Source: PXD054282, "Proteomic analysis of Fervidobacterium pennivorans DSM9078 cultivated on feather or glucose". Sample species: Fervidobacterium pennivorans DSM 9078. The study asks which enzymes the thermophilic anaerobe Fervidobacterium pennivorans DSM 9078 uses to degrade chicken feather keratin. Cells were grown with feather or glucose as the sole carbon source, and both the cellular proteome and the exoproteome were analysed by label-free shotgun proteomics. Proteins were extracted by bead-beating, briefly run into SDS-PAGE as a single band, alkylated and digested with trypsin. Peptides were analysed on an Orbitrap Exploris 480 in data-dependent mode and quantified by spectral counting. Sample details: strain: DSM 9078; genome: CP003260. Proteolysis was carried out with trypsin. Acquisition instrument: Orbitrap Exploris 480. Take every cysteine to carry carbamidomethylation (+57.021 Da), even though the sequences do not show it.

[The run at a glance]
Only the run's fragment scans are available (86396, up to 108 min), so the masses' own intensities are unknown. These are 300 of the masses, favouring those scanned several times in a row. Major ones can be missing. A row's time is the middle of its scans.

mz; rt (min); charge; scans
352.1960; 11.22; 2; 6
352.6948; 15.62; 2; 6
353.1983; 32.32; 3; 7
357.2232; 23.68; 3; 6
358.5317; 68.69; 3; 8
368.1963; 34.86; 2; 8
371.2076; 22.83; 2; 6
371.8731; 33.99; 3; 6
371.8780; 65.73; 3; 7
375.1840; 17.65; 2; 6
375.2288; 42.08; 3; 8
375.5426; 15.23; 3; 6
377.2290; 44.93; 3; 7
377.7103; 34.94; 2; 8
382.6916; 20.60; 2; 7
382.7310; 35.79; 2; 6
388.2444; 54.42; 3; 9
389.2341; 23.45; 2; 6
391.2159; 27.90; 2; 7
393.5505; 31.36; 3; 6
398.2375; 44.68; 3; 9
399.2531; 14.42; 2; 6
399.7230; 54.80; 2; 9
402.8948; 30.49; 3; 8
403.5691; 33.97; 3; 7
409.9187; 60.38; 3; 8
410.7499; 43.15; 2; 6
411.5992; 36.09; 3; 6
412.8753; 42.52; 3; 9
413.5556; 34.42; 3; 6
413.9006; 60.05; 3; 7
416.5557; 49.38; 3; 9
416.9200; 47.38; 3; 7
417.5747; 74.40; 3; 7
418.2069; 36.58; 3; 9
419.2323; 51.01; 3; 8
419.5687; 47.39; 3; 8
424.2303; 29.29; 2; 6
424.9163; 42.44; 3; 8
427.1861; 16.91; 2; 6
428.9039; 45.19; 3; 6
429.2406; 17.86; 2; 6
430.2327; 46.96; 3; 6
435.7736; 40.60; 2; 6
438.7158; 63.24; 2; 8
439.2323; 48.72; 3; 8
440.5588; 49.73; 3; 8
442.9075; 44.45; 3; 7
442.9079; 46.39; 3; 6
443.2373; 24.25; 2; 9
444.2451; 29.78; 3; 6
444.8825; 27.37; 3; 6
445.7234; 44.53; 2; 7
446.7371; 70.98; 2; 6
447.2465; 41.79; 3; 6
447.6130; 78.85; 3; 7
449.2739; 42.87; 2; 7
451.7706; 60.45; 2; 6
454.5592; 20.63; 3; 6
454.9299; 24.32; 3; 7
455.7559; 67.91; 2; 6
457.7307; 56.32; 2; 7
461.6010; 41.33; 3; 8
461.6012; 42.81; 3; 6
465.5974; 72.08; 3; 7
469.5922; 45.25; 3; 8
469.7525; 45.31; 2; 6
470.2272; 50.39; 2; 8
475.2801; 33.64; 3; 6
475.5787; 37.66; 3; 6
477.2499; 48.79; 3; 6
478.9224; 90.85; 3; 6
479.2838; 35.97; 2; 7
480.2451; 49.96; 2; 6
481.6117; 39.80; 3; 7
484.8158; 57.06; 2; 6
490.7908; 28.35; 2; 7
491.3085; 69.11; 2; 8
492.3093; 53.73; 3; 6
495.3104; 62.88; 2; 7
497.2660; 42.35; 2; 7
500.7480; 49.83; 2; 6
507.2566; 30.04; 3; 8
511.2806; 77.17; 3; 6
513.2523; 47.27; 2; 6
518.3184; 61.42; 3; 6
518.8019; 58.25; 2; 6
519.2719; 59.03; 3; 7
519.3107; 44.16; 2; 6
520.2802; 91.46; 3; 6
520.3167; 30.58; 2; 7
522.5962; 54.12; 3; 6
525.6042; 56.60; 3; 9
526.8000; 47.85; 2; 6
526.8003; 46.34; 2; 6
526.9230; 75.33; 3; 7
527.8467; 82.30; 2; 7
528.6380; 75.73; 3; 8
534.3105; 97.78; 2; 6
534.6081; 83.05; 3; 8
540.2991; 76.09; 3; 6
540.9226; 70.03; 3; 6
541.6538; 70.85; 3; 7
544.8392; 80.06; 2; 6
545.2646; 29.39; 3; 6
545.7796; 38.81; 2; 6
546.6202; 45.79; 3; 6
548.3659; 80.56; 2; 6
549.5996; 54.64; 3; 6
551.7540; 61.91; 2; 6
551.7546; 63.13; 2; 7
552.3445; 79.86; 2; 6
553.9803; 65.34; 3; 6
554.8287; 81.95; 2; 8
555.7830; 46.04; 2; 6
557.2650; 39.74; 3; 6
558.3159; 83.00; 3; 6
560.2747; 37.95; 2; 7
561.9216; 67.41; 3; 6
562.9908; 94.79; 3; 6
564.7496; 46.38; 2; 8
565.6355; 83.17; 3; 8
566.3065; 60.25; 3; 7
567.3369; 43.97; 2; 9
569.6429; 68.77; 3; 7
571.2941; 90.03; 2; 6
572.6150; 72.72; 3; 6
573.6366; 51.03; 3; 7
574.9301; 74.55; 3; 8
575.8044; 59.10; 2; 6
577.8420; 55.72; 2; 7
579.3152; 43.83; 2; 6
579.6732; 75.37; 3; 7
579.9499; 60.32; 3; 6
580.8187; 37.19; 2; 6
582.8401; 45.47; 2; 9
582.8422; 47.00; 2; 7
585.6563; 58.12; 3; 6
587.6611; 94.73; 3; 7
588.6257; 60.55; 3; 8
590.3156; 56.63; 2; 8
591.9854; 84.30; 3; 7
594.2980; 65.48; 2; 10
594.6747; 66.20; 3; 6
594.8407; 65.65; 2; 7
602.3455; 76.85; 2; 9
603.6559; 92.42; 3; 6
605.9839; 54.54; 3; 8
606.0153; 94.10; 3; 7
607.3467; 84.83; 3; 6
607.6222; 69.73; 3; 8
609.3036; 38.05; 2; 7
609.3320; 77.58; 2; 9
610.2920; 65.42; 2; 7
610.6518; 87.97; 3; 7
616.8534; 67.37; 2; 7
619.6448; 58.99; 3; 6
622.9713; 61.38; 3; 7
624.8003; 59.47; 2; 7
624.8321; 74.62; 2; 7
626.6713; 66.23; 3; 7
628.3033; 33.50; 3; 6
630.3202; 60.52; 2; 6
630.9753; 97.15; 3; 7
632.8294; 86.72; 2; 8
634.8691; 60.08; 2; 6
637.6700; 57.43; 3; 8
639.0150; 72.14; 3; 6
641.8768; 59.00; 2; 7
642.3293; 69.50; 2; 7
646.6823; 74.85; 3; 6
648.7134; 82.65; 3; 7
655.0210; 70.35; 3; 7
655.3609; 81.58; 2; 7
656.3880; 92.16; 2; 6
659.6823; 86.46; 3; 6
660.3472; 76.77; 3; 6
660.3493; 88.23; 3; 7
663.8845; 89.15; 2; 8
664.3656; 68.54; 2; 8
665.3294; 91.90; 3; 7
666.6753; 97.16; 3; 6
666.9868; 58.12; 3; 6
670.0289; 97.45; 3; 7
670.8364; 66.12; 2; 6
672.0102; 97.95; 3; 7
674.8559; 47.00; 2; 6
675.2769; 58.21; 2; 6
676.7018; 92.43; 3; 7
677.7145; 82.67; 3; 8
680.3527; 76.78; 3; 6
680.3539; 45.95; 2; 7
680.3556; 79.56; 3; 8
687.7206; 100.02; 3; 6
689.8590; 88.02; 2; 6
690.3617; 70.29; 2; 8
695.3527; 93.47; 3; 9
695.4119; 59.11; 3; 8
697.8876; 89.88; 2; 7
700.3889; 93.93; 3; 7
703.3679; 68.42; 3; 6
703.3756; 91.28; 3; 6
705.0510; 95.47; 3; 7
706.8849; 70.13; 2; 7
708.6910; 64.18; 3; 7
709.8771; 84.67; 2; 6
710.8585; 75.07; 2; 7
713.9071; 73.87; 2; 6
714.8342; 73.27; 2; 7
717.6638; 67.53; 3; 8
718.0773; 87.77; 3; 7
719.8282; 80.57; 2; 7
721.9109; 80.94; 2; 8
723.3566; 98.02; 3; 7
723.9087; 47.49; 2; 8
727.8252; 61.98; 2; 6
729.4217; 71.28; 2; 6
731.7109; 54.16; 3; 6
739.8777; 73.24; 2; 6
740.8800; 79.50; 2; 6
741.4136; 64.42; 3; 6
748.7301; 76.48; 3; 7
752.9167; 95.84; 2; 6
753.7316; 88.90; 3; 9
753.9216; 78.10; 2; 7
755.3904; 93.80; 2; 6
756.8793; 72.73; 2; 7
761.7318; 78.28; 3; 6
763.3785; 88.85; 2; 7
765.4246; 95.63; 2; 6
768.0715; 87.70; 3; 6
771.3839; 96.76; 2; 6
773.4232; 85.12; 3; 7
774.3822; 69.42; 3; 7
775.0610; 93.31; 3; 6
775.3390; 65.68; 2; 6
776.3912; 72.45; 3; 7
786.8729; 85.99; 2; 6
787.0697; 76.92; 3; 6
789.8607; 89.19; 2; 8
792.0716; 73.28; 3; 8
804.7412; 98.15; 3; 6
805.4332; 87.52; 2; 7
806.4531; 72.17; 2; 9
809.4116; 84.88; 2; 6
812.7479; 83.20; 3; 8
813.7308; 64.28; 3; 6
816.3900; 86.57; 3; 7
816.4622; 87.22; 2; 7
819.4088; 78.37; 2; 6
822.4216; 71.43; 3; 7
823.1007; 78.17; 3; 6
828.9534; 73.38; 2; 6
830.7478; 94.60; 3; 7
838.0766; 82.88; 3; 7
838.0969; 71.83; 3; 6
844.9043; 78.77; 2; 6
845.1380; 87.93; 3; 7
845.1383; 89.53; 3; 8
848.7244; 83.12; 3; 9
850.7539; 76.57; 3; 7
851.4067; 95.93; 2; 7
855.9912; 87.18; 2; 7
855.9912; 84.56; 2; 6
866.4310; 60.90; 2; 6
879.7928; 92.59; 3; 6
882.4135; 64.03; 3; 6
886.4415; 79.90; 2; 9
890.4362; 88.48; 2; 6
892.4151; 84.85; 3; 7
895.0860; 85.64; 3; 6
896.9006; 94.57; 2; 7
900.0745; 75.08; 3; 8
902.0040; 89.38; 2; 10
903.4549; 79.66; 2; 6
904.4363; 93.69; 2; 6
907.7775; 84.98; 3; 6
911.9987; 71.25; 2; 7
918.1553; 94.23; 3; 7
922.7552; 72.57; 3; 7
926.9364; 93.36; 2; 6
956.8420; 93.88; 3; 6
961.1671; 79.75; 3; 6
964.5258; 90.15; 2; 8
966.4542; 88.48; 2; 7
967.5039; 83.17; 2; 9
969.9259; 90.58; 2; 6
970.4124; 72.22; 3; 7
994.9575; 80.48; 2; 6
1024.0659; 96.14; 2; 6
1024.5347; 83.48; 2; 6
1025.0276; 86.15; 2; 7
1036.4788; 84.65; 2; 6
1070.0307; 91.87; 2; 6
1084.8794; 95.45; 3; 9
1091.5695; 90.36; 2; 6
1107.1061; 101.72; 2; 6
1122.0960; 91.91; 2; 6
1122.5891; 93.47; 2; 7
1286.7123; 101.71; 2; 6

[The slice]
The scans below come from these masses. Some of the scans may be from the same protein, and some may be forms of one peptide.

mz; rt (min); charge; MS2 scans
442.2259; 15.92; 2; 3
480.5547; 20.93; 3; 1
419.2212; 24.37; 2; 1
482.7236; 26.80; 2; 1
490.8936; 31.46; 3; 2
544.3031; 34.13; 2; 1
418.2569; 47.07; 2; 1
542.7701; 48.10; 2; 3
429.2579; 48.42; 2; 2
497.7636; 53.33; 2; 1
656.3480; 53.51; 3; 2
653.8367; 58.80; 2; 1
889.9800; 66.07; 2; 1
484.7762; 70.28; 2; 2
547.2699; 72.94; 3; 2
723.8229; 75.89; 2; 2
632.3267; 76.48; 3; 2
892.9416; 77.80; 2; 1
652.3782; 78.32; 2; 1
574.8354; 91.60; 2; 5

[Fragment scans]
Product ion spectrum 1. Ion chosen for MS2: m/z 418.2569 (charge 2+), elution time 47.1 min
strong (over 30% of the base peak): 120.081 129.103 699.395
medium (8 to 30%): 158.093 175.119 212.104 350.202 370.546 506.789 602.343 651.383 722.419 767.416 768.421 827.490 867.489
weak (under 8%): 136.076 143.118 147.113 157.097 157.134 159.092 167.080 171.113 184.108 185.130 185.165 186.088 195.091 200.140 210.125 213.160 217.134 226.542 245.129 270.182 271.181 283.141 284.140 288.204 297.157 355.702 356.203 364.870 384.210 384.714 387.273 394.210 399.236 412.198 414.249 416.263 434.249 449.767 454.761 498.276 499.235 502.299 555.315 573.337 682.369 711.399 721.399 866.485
Proposed peptide: IASYLLR [90%]
Labelled peaks: imm(Y) (136.076) | a2 (157.134) | y1-NH3 (158.093) | y1 (175.119) | b2 (185.130) | y2 (288.204) | y5 (651.383) | y6 (722.419)
Looks chimeric with: IGVIVGHADIVR/3 at m/z 416.92, with b2 (171.113) | b3 (270.182) | y3 (387.273) | y4 (502.299) | y5 (573.337) | y7 (767.416) | y8 (866.485)

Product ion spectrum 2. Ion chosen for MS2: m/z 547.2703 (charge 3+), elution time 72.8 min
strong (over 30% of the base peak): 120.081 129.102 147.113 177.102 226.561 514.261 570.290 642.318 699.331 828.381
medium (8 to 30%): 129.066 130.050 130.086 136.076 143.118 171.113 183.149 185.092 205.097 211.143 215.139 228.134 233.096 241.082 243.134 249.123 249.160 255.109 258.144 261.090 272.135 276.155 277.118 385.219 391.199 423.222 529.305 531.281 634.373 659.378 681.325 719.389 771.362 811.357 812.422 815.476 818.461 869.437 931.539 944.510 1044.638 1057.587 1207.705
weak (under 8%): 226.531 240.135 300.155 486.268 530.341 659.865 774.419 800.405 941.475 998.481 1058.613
Proposed peptide: DRIEQEGLEFFEK [99%]
Labelled peaks: imm(F) (120.081) | y1-H2O (129.102) | y1-NH3 (130.086) | internal GL-CO (143.118) | y1 (147.113) | internal GL (171.113) | internal IE-CO (215.139) | internal IE (243.134) | b4-NH3++ (249.123) | b2-NH3 (255.109) | y2-H2O (258.144) | b2 (272.135) | y2 (276.155) | internal EF (277.118) | internal EGL (300.155) | b3 (385.219) | y3 (423.222) | a4 (486.268) | b4 (514.261) | y4 (570.290) | b5 (642.318) | y5-H2O (681.325) | y5 (699.331) | b6 (771.362) | b7-NH3 (811.357) | y6 (812.422) | b7 (828.381) | y7 (869.437) | b8 (941.475) | y8 (998.481)

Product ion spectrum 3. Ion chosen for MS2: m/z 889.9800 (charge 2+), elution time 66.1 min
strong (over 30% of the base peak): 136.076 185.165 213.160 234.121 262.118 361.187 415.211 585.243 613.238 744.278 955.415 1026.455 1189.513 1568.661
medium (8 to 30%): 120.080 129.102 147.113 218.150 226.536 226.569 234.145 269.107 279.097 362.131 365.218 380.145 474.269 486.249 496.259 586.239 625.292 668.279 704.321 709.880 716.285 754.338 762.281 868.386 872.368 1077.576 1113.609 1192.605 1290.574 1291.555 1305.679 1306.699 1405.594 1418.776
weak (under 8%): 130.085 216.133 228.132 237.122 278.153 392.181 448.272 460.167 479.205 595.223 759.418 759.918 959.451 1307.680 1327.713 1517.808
Proposed peptide: NFVLIDGTKDVETISK [99%]
Labelled peaks: imm(F) (120.080) | y1-H2O (129.102) | y1-NH3 (130.085) | y1 (147.113) | y2-H2O (216.133) | a2 (234.121) | y2 (234.145) | b2 (262.118) | b3 (361.187) | y4 (448.272) | b4 (474.269) | y13++ (709.880) | y10 (1077.576) | y11 (1192.605) | y12 (1305.679) | y13 (1418.776)
Looks chimeric with: VIYDTYASNEEMFAK/2 at m/z 890.91, with b2 (213.160) | y2 (218.150) | y3 (365.218) | y4 (496.259) | y6 (754.338) | y7 (868.386) | y8 (955.415) | y9 (1026.455) | y10 (1189.513) | y12 (1405.594) | y13 (1568.661)

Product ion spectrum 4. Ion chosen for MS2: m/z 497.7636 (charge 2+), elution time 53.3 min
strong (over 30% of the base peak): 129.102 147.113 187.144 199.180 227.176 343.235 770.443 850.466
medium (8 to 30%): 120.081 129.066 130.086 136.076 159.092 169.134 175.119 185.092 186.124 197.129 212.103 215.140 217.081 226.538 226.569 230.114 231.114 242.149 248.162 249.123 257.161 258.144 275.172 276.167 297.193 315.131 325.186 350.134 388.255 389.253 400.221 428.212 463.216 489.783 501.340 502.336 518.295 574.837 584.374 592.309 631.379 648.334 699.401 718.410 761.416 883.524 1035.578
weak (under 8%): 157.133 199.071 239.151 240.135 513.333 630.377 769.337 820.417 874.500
Proposed peptide: EFSELITR [90%]
Labelled peaks: imm(F) (120.081) | y1 (175.119) | a2 (249.123) | y2 (276.167) | y3 (389.253) | y4 (502.336) | y5 (631.379) | y6 (718.410) | b7 (820.417)
Looks chimeric with: GATLIGKGYEIIQK/3 at m/z 497.62, with b2 (129.066) | y1 (147.113) | b3 (230.114) | y2 (275.172) | y3 (388.255) | y4 (501.340) | y7 (850.466)

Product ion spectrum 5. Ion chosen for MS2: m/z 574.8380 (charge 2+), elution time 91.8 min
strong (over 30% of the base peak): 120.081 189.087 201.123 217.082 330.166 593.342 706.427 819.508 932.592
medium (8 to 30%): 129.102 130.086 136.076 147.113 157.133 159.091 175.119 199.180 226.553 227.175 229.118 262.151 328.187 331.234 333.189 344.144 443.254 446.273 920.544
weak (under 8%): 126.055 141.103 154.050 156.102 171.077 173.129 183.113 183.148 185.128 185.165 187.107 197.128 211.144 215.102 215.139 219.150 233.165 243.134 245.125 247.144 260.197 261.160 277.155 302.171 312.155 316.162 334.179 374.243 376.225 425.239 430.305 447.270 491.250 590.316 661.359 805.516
Proposed peptide: SELLLFLASR [99%]
Labelled peaks: imm(F) (120.081) | internal LA-CO (157.133) | y1 (175.119) | internal LA (185.128) | a2 (189.087) | internal LL-CO (199.180) | internal EL-CO (215.139) | b2 (217.082) | internal LL (227.175) | internal LF-CO (233.165) | internal EL (243.134) | y2-NH3 (245.125) | internal LF (261.160) | y2 (262.151) | a3 (302.171) | b3-H2O (312.155) | y3-NH3 (316.162) | b3 (330.166) | y3 (333.189) | internal LLF (374.243) | b4-H2O (425.239) | b4 (443.254) | y4 (446.273) | y5 (593.342) | y6 (706.427) | y7 (819.508) | y8 (932.592)
Looks chimeric with: DIDVLYVALK/2 at m/z 574.83, with y1 (147.113) | b2 (229.118) | y2 (260.197) | y3 (331.234) | b3 (344.144) | y4 (430.305) | y7 (805.516) | y8 (920.544)

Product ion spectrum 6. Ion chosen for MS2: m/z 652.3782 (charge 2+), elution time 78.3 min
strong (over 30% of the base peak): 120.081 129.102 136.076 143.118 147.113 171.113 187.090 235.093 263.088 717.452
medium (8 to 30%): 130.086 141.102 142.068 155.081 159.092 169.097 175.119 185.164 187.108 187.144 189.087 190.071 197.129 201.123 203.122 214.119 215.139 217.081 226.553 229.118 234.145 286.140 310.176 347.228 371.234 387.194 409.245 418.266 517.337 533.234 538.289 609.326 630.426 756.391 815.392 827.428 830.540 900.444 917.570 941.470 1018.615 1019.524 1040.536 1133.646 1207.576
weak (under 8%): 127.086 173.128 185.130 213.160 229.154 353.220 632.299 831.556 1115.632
Proposed peptide: GLDTSLSIVALSK [99%]
Labelled peaks: y1-H2O (129.102) | y1-NH3 (130.086) | a2 (143.118) | y1 (147.113) | b2 (171.113) | y2 (234.145) | b3 (286.140) | y3 (347.228) | b4 (387.194) | y4 (418.266) | y5 (517.337) | y6 (630.426) | y7 (717.452) | y8 (830.540) | y9 (917.570) | y10 (1018.615) | y11-H2O (1115.632) | y11 (1133.646)
Looks chimeric with: MMVNAFAEVYK/2 at m/z 651.81, with b2 (263.088) | y2 (310.176) | y3 (409.245) | y4 (538.289) | y5 (609.326) | y6 (756.391) | y7 (827.428) | y8 (941.470) | y9 (1040.536)

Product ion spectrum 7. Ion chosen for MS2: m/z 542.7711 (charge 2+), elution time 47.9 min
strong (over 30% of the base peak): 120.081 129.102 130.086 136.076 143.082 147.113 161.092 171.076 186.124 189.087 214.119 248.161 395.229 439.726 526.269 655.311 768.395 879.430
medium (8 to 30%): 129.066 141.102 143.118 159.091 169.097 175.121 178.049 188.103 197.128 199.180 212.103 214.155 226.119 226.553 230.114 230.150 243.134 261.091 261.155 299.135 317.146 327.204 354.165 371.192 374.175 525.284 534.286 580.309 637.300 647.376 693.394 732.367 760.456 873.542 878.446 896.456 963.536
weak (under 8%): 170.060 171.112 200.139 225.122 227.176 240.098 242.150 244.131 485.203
Proposed peptide: STQIEMFTK [99%]
Labelled peaks: imm(F) (120.081) | y1-H2O (129.102) | y1-NH3 (130.086) | y1 (147.113) | a2 (161.092) | b2-H2O (171.076) | b2 (189.087) | internal TQ-H2O (212.103) | internal QI-CO (214.155) | internal IE-H2O (225.122) | internal TQ (230.114) | y2-H2O (230.150) | internal QI (242.150) | internal IE (243.134) | y2 (248.161) | internal EM (261.091) | b3-H2O (299.135) | b3 (317.146) | internal QIE (371.192) | internal IEM (374.175) | y3 (395.229) | y7-H2O++ (439.726) | y4 (526.269) | y5-H2O (637.300) | y5 (655.311) | y6 (768.395) | y7-H2O (878.446) | y7-NH3 (879.430) | y7 (896.456)

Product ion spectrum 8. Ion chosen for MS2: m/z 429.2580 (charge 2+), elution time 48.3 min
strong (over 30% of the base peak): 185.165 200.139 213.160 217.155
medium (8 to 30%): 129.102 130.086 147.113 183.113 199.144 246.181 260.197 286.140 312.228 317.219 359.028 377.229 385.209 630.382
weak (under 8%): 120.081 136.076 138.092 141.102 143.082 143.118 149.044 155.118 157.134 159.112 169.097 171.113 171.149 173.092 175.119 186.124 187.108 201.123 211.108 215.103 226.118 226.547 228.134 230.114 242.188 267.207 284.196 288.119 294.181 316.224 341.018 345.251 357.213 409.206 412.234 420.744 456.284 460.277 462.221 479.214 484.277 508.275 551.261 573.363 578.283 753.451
Proposed peptide: NLGIDVVK [98%]
Labelled peaks: y1-H2O (129.102) | y1-NH3 (130.086) | y1 (147.113) | a2 (200.139) | b2-NH3 (211.108) | b2 (228.134) | y2 (246.181) | internal LGI (284.196) | internal GID (286.140) | y3 (345.251) | internal GIDV (385.209) | precursor-NH3++ (420.744) | y4 (460.277) | y5 (573.363) | y6 (630.382)

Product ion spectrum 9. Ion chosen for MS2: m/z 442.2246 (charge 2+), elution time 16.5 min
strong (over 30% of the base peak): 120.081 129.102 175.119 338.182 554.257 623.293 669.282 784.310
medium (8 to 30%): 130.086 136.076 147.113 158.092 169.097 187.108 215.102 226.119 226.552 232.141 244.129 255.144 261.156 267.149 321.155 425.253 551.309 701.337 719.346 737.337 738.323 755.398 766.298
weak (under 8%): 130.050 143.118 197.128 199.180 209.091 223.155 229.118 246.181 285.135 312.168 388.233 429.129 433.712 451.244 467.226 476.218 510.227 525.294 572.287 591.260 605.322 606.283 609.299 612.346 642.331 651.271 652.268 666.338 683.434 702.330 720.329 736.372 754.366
Proposed peptide: FFRGDNK [98%]
Labelled peaks: imm(F) (120.081) | y1-H2O (129.102) | y1-NH3 (130.086) | y1 (147.113) | y2-NH3 (244.129) | y2 (261.156) | a2 (267.149) | precursor-NH3++ (433.712) | b3 (451.244) | b5 (623.293) | y6-NH3 (719.346) | y6 (736.372) | b6 (737.337)

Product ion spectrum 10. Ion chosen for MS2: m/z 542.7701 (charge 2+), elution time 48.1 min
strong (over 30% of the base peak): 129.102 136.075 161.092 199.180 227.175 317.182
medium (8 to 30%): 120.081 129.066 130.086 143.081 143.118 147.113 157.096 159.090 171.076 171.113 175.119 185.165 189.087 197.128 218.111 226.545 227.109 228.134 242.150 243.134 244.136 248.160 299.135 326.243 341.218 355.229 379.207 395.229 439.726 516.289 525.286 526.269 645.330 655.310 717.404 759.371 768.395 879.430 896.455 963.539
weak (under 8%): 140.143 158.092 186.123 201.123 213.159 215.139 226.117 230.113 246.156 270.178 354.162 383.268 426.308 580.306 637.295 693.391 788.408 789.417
Same precursor as scan 7 and at about the same time. Shared peaks include that scan's b2, y1, y2, y3, y4, y5, y6 and y7.
Proposed peptide: STQIEMFTK [99%]
Labelled peaks: imm(F) (120.081) | y1-H2O (129.102) | y1-NH3 (130.086) | y1 (147.113) | a2 (161.092) | b2-H2O (171.076) | b2 (189.087) | y2 (248.160) | b3-H2O (299.135) | y3 (395.229) | y7-H2O++ (439.726) | y4 (526.269) | y5-H2O (637.295) | y5 (655.310) | y6 (768.395) | y7-NH3 (879.430) | y7 (896.455)

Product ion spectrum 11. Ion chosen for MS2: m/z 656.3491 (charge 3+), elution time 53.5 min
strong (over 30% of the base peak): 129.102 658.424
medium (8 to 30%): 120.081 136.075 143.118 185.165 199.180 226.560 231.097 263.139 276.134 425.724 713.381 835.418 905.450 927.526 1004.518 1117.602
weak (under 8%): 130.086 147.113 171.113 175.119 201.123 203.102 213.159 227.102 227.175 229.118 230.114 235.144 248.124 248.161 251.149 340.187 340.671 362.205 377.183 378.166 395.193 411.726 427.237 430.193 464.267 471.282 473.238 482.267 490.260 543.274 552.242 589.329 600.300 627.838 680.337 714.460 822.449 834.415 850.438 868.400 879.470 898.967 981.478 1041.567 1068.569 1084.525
Proposed peptide: GIKGEDIHIVANMVQNTK [99%]
Labelled peaks: y1-H2O (129.102) | y1-NH3 (130.086) | a2 (143.118) | y1 (147.113) | b2 (171.113) | y2 (248.161) | y3 (362.205) | b8++ (425.724) | internal KGED (430.193) | y4-NH3 (473.238) | b9++ (482.267) | y4 (490.260) | y5 (589.329) | b6 (600.300) | y11++ (627.838) | b7 (713.381) | a8 (822.449) | y7 (834.415) | b8 (850.438) | y16++ (898.967) | y8 (905.450) | y9 (1004.518) | y10 (1117.602)

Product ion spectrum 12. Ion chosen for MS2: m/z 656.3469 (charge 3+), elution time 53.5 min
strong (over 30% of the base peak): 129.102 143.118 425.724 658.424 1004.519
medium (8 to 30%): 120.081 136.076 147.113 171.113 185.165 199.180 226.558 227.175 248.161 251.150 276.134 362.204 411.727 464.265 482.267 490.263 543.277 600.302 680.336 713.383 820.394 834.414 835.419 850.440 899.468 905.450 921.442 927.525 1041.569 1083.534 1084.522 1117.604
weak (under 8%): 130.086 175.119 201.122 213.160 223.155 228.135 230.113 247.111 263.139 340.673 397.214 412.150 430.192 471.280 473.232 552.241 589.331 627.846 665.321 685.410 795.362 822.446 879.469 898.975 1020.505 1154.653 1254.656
The same precursor as scan 11 and at about the same time. Shared peaks include that scan's y3, y4, y5, y7, y8, y9, y10 and y16++.
Proposed peptide: GIKGEDIHIVANMVQNTK [90%]
Labelled peaks: y1-H2O (129.102) | y1-NH3 (130.086) | a2 (143.118) | y1 (147.113) | b2 (171.113) | y2 (248.161) | y3 (362.204) | b8++ (425.724) | internal KGED (430.192) | y4-NH3 (473.232) | b9++ (482.267) | y4 (490.263) | y5 (589.331) | b6 (600.302) | b7 (713.383) | a8 (822.446) | y7 (834.414) | b8 (850.440) | y16++ (898.975) | y8 (905.450) | y9 (1004.519) | y10 (1117.604) | y11 (1254.656)

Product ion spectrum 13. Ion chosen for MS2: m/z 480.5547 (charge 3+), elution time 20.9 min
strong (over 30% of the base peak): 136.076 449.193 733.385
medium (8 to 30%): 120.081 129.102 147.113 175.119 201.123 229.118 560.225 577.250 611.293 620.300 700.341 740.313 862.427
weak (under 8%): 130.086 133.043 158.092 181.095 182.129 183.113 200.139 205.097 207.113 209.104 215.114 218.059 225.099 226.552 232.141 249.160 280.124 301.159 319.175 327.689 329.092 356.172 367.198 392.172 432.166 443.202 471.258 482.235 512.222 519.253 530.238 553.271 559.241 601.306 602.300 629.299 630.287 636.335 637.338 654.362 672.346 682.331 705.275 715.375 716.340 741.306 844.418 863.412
Proposed peptide: FAHSSVAYQGCGR [99%]
Labelled peaks: imm(F) (120.081) | imm(C(cam)) (133.043) | imm(Y) (136.076) | y1-NH3 (158.092) | y1 (175.119) | internal AH (209.104) | y2-NH3 (215.114) | internal GC (218.059) | y4++ (225.099) | y2 (232.141) | b3 (356.172) | y3 (392.172) | y4-NH3 (432.166) | b4 (443.202) | y4 (449.193) | b5-H2O (512.222) | b5 (530.238) | y5-NH3 (560.225) | y5 (577.250) | a6 (601.306) | b6-H2O (611.293) | b6 (629.299) | a7 (672.346) | b7-H2O (682.331) | b7 (700.341) | y6 (740.313) | b8 (863.412)

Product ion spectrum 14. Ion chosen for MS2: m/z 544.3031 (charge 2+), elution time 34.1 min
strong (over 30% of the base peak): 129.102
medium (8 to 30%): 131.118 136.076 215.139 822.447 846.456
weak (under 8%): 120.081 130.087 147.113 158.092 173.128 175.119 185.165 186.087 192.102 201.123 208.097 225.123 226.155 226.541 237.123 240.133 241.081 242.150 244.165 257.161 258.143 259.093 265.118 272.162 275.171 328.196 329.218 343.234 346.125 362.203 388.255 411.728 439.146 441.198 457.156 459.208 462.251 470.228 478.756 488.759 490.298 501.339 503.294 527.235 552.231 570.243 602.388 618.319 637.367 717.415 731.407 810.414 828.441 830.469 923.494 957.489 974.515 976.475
Proposed peptide: IQEDTLIQK [99%]
Labelled peaks: y1-H2O (129.102) | y1-NH3 (130.087) | y1 (147.113) | b2-NH3 (225.123) | b2 (242.150) | y2-H2O (257.161) | y2-NH3 (258.143) | y2 (275.171) | internal EDT (346.125) | y3 (388.255) | internal EDTL (459.208) | y8-H2O++ (478.756) | y4 (501.339) | b5-NH3 (570.243) | y5 (602.388) | y6 (717.415) | y7-H2O (828.441) | y7 (846.456) | y8-NH3 (957.489) | y8 (974.515)

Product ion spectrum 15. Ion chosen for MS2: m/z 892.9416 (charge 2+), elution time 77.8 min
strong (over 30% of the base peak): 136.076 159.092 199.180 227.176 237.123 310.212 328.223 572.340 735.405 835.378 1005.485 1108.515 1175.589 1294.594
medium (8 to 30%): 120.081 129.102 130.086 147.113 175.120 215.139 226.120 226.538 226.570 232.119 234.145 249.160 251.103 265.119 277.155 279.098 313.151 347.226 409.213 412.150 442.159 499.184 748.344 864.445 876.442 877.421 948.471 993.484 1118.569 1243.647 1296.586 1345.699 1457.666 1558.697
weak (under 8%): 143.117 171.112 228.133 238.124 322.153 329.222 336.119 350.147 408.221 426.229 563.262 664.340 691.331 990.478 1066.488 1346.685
Proposed peptide: LITYWDEEYPQSLK [99%]
Labelled peaks: y1-H2O (129.102) | y1-NH3 (130.086) | imm(Y) (136.076) | y1 (147.113) | imm(W) (159.092) | a2 (199.180) | internal IT (215.139) | internal PQ (226.120) | b2 (227.176) | internal TY-CO (237.123) | internal TY (265.119) | b3-H2O (310.212) | internal PQS (313.151) | internal YW-CO (322.153) | b3 (328.223) | y3-H2O (329.222) | y3 (347.226) | internal YW (350.147) | y5 (572.340) | y6 (735.405) | y7 (864.445) | y8 (993.484) | y9 (1108.515) | y10 (1294.594) | y11 (1457.666) | y12 (1558.697)
Looks chimeric with: DYYGIGLGISGQDDVSK/2 at m/z 893.93, with y2 (234.145) | b2 (279.098) | b3 (442.159) | b4 (499.184) | y7 (748.344) | y8 (835.378) | y10 (1005.485) | y11 (1118.569) | y12 (1175.589) | y14 (1345.699)

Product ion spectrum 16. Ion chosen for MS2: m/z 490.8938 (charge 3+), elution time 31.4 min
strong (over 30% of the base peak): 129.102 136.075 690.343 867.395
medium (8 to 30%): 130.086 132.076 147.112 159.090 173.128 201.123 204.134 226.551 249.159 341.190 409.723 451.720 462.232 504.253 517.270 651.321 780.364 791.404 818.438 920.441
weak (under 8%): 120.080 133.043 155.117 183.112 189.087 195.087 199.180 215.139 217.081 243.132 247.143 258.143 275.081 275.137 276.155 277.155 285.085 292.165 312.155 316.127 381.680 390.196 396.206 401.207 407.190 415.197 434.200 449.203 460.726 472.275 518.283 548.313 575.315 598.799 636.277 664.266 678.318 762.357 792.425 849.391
Proposed peptide: NCYLELCKNEK [99%]
Labelled peaks: y1-H2O (129.102) | y1-NH3 (130.086) | imm(C(cam)) (133.043) | imm(Y) (136.075) | y1 (147.112) | y2-H2O (258.143) | b2 (275.081) | y2 (276.155) | y3 (390.196) | y6++ (396.206) | y7-H2O++ (451.720) | y7++ (460.726) | y8++ (517.270) | y4 (518.283) | y9++ (598.799) | y5 (678.318) | y6 (791.404) | y7 (920.441)
Looks chimeric with: YKDLWEK/2 at m/z 491.25, with b2 (292.165) | b3 (407.190) | y3 (462.232) | y4 (575.315) | y5 (690.343) | y6 (818.438)

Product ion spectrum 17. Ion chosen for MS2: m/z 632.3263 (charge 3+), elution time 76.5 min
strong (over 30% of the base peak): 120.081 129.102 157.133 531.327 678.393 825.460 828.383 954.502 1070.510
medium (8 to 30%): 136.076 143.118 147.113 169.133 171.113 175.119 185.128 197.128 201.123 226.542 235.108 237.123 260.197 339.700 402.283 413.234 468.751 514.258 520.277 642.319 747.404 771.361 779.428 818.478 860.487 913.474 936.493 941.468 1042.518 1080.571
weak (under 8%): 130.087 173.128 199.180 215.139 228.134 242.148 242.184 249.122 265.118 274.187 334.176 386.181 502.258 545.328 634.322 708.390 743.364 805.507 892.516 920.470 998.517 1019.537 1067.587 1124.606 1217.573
Compared with scan 2, the neutral mass is about 255.17 Da heavier. Recurring here: that scan's b4, b5, b6, b7 and b8. Shifted by that mass: scan 2's y1 to 402.283 (y3 here), y2 to 531.327 (y4 here), y3 to 678.393 (y5 here), y4 to 825.460 (y6 here), y5 to 954.502 (y7 here).
Proposed peptide: DRIEQEGLEFFEKVR [99%]
Labelled peaks: imm(F) (120.081) | internal GL-CO (143.118) | internal GL (171.113) | y1 (175.119) | b4-NH3++ (249.122) | y2 (274.187) | y5++ (339.700) | b6++ (386.181) | y3 (402.283) | y6++ (413.234) | y7-H2O++ (468.751) | b4 (514.258) | y4 (531.327) | b5 (642.319) | y5 (678.393) | a6 (743.364) | b6 (771.361) | y6 (825.460) | b7 (828.383) | a8 (913.474) | y7-H2O (936.493) | b8 (941.468) | y7 (954.502) | a9 (1042.518) | y8 (1067.587) | b9 (1070.510) | y9 (1124.606) | b10 (1217.573)

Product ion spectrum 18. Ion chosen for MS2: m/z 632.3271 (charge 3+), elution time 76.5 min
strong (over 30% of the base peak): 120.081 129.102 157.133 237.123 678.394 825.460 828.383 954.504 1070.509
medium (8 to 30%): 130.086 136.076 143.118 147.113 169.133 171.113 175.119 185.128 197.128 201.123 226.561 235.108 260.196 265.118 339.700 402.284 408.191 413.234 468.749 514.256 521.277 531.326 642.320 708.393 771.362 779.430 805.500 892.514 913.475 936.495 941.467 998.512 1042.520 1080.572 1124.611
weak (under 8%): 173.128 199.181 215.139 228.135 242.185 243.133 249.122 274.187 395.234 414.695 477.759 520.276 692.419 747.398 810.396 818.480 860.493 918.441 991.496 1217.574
Same precursor as scan 17 and at about the same time. Shared peaks include that scan's y3, y4, y5, y5++, y6, y6++, y7 and y9.
Proposed peptide: DRIEQEGLEFFEKVR [99%]
Labelled peaks: imm(F) (120.081) | internal GL-CO (143.118) | internal GL (171.113) | y1 (175.119) | internal IE-CO (215.139) | internal IE (243.133) | b4-NH3++ (249.122) | y2 (274.187) | y5++ (339.700) | y3 (402.284) | y6++ (413.234) | b7++ (414.695) | y7-H2O++ (468.749) | y7++ (477.759) | b4 (514.256) | y4 (531.326) | b5 (642.320) | y5 (678.394) | b6 (771.362) | y6 (825.460) | b7 (828.383) | a8 (913.475) | y7-H2O (936.495) | b8 (941.467) | y7 (954.504) | a9 (1042.520) | b9 (1070.509) | y9 (1124.611) | b10 (1217.574)

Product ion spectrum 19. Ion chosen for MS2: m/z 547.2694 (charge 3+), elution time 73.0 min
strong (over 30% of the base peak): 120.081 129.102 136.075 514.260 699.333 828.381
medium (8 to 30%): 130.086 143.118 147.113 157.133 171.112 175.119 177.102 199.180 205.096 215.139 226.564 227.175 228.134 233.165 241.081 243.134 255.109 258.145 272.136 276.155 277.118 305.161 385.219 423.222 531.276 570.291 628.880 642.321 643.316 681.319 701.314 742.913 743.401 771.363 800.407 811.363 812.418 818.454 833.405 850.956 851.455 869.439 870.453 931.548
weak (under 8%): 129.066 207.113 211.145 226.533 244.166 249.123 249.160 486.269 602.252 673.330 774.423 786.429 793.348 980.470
The same precursor as scan 2 and at about the same time. The peaks in common include that scan's b7, y1, y2, y3, y4, y5, y6 and y7.
Proposed peptide: DRIEQEGLEFFEK [99%]
Labelled peaks: imm(F) (120.081) | y1-H2O (129.102) | y1-NH3 (130.086) | internal GL-CO (143.118) | y1 (147.113) | internal GL (171.112) | internal IE-CO (215.139) | internal IE (243.134) | b4-NH3++ (249.123) | b2-NH3 (255.109) | y2-H2O (258.145) | b2 (272.136) | y2 (276.155) | internal EF (277.118) | b3 (385.219) | y3 (423.222) | a4 (486.269) | b4 (514.260) | y4 (570.291) | b5 (642.321) | y5-H2O (681.319) | y5 (699.333) | b6 (771.363) | b7-NH3 (811.363) | y6 (812.418) | b7 (828.381) | y7 (869.439) | y8-H2O (980.470)

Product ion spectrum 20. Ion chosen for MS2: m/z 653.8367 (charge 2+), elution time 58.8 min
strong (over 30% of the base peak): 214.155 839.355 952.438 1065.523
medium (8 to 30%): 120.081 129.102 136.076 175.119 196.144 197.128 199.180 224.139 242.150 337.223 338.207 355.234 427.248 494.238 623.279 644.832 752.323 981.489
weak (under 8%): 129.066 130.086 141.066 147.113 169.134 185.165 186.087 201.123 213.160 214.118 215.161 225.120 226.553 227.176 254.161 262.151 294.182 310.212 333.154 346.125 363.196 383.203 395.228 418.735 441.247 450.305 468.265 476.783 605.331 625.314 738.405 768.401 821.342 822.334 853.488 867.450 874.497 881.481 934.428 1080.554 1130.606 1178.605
Proposed peptide: QLLISEEMTSR [99%]
Labelled peaks: y1 (175.119) | internal LL-CO (199.180) | internal IS (201.123) | a2 (214.155) | b2-H2O (224.139) | b2-NH3 (225.120) | internal LL (227.176) | b2 (242.150) | y2 (262.151) | b3-H2O (337.223) | b3-NH3 (338.207) | internal SEE (346.125) | b3 (355.234) | y3 (363.196) | b4-H2O (450.305) | y4 (494.238) | y5 (623.279) | precursor-H2O++ (644.832) | y6 (752.323) | y7-H2O (821.342) | y7-NH3 (822.334) | y7 (839.355) | y8-H2O (934.428) | y8 (952.438) | y9 (1065.523) | y10 (1178.605)
Looks chimeric with: RPEKEQLVNELTETFK/3 at m/z 654.35, with y1 (147.113) | b2 (254.161) | y2 (294.182) | b3 (383.203) | y3 (395.228) | y5 (625.314) | y6 (738.405) | b6 (768.401) | y7 (867.450) | b7 (881.481) | y8 (981.489) | y9 (1080.554)

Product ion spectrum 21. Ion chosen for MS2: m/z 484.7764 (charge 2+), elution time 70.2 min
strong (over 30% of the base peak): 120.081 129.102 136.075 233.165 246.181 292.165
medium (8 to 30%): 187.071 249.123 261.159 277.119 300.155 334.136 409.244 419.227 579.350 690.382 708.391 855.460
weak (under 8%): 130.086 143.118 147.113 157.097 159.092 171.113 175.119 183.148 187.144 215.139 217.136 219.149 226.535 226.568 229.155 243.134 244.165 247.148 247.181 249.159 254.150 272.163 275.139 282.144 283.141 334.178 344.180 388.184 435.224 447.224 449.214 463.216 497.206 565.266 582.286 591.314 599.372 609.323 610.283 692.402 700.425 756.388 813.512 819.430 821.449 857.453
Proposed peptide: IFEGLYKV [99%]
Labelled peaks: imm(F) (120.081) | imm(Y) (136.075) | internal GL-CO (143.118) | internal GL (171.113) | internal EG (187.071) | y2-NH3 (229.155) | a2 (233.165) | y2 (246.181) | internal FE-CO (249.123) | b2 (261.159) | internal FE (277.119) | internal EGL-H2O (282.144) | internal YK (292.165) | internal EGL (300.155) | internal GLY (334.178) | y3 (409.244) | y7-H2O++ (419.227) | b4 (447.224) | internal EGLY (463.216) | y5 (579.350) | y6-H2O (690.382) | y6 (708.391) | y7 (855.460)

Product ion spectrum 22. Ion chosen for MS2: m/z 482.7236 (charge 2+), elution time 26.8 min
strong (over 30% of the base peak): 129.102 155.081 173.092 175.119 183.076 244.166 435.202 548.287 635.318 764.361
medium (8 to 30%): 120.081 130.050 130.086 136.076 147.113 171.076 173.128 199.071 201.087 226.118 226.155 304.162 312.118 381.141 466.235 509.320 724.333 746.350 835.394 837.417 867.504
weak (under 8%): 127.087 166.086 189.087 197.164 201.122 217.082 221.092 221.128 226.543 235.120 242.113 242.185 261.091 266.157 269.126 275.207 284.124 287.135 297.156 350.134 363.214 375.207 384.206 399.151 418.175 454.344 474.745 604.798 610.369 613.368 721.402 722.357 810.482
Proposed peptide: EAESLMER [99%]
Labelled peaks: a2 (173.092) | internal SL-CO (173.128) | y1 (175.119) | b2-H2O (183.076) | internal ES-CO (189.087) | internal ES-H2O (199.071) | b2 (201.087) | internal SL (201.122) | internal ES (217.082) | internal ME (261.091) | y2-NH3 (287.135) | y2 (304.162) | b3-H2O (312.118) | b4-H2O (399.151) | y3-NH3 (418.175) | y3 (435.202) | y4 (548.287) | y5 (635.318) | y6-H2O (746.350) | y6 (764.361) | y7 (835.394)
Looks chimeric with: KLGYEMPK/2 at m/z 483.26, with y1 (147.113) | b2 (242.185) | y2 (244.166) | y3 (375.207) | b6 (722.357) | y6 (724.333) | y7 (837.417)

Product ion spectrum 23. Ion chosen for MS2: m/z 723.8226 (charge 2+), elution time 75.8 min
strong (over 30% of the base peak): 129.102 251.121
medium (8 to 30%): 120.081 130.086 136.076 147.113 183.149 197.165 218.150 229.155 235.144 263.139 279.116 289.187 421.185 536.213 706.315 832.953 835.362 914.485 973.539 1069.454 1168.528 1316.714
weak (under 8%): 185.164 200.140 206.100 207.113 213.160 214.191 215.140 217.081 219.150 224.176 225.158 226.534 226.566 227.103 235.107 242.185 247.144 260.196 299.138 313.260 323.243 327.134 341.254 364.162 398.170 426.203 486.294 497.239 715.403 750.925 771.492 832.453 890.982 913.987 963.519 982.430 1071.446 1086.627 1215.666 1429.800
Proposed peptide: MFVSFEGIDGCGK [99%]
Labelled peaks: imm(F) (120.081) | y1-H2O (129.102) | y1-NH3 (130.086) | y1 (147.113) | a2 (251.121) | b2 (279.116) | y3 (364.162) | y4 (421.185) | y5 (536.213) | y7 (706.315) | y8 (835.362) | y9 (982.430) | y10 (1069.454) | y11 (1168.528)
Looks chimeric with: KIVYYALTELSDRLNVAAK/3 at m/z 723.08, with y2 (218.150) | b2 (242.185) | y3 (289.187) | b3 (341.254) | y9 (973.539) | y10 (1086.627) | y11 (1215.666) | y12 (1316.714) | y13 (1429.800)

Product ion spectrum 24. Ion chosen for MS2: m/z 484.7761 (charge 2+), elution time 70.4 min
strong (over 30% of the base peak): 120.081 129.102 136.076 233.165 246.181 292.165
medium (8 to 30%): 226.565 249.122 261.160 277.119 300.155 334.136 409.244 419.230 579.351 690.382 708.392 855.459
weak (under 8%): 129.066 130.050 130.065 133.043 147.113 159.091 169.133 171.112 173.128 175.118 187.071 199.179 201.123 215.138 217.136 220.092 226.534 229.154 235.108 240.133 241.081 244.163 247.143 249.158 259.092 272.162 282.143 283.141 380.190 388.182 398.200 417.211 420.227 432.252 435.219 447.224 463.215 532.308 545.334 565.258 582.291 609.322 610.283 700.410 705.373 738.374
The same precursor as scan 21 and at about the same time. The peaks in common include scan 21's b2, b4, y2, y3, y5, y6 and y7.
Proposed peptide: IFEGLYKV [99%]
Labelled peaks: imm(F) (120.081) | imm(Y) (136.076) | internal GL (171.112) | internal EG (187.071) | y2-NH3 (229.154) | a2 (233.165) | y2 (246.181) | internal FE-CO (249.122) | b2 (261.160) | internal FE (277.119) | internal EGL-H2O (282.143) | internal YK (292.165) | internal EGL (300.155) | y3 (409.244) | y7-H2O++ (419.230) | b4 (447.224) | internal EGLY (463.215) | y5 (579.351) | y6-H2O (690.382) | y6 (708.392) | y7 (855.459)

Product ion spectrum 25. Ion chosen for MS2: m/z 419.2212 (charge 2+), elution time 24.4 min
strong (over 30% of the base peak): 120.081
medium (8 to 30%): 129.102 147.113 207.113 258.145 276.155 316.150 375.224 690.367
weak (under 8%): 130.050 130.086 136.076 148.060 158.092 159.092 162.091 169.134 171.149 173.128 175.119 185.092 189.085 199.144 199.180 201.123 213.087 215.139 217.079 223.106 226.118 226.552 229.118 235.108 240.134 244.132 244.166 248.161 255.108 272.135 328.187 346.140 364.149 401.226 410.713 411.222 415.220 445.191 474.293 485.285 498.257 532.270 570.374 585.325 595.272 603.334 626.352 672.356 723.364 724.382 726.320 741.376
Proposed peptide: FSEVVEK [99%]
Labelled peaks: imm(F) (120.081) | y1-H2O (129.102) | y1-NH3 (130.086) | y1 (147.113) | internal VV-CO (171.149) | internal VV (199.144) | internal EV-CO (201.123) | a2 (207.113) | internal EV (229.118) | b2 (235.108) | y2-H2O (258.145) | y2 (276.155) | internal SEV (316.150) | internal EVV (328.187) | b3-H2O (346.140) | b3 (364.149) | y3 (375.224) | internal SEVV (415.220) | y4 (474.293) | y5-H2O (585.325) | y5 (603.334) | y6-H2O (672.356) | y6 (690.367)

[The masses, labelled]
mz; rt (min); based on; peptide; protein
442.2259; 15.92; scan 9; FFRGDNK; ATPase involved in chromosome partitioning (H9U9Y5)
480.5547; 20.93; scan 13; FAHSSVAYQGCGR; tmk
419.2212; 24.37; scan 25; FSEVVEK; ATPase involved in chromosome partitioning (H9U9Y5)
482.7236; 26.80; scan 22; EAESLMER; ATPase involved in chromosome partitioning (H9U9Y5)
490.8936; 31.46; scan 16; NCYLELCKNEK; tmk
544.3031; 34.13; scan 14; IQEDTLIQK; ATPase involved in chromosome partitioning (H9U9Y5)
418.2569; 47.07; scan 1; IASYLLR; ATPase involved in chromosome partitioning (H9U9Y5)
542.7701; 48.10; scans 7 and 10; STQIEMFTK; tmk
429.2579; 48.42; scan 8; NLGIDVVK; tmk
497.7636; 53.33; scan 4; EFSELITR; DNA protecting protein DprA (H9UED7)
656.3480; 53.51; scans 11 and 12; GIKGEDIHIVANMVQNTK; ATPase involved in chromosome partitioning (H9U9Y5)
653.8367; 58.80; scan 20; QLLISEEMTSR; tmk
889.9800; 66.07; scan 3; NFVLIDGTKDVETISK; tmk
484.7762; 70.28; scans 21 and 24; IFEGLYKV; tmk
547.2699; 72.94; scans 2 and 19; DRIEQEGLEFFEK; tmk
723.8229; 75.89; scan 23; MFVSFEGIDGCGK; tmk
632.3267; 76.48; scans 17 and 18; DRIEQEGLEFFEKVR; tmk
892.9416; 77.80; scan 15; LITYWDEEYPQSLK; DNA protecting protein DprA (H9UED7)
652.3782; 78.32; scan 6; GLDTSLSIVALSK; DNA protecting protein DprA (H9UED7)
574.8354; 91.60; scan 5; SELLLFLASR; tmk

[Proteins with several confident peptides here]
- Scans 1, 9, 11, 12, 14, 22 and 25: 6 peptides of ATPase involved in chromosome partitioning (Ferpe_0177, H9U9Y5). These scans cover residues 172-204, 248-254, 260-268 and 272-278 of its 278 residues.
- Scans 2, 3, 5, 7, 8, 10, 13, 16, 17, 18, 19, 20, 21, 23 and 24: 11 peptides of Thymidylate kinase (tmk, H9UC40). These scans cover residues 1-22, 48-68, 91-111, 146-187 and 192-199 of its 199 residues.
- Scans 4, 6 and 15: 3 peptides of DNA protecting protein DprA (Ferpe_1829, H9UED7). These scans cover residues 2-14, 43-50 and 62-75 of its 336 residues.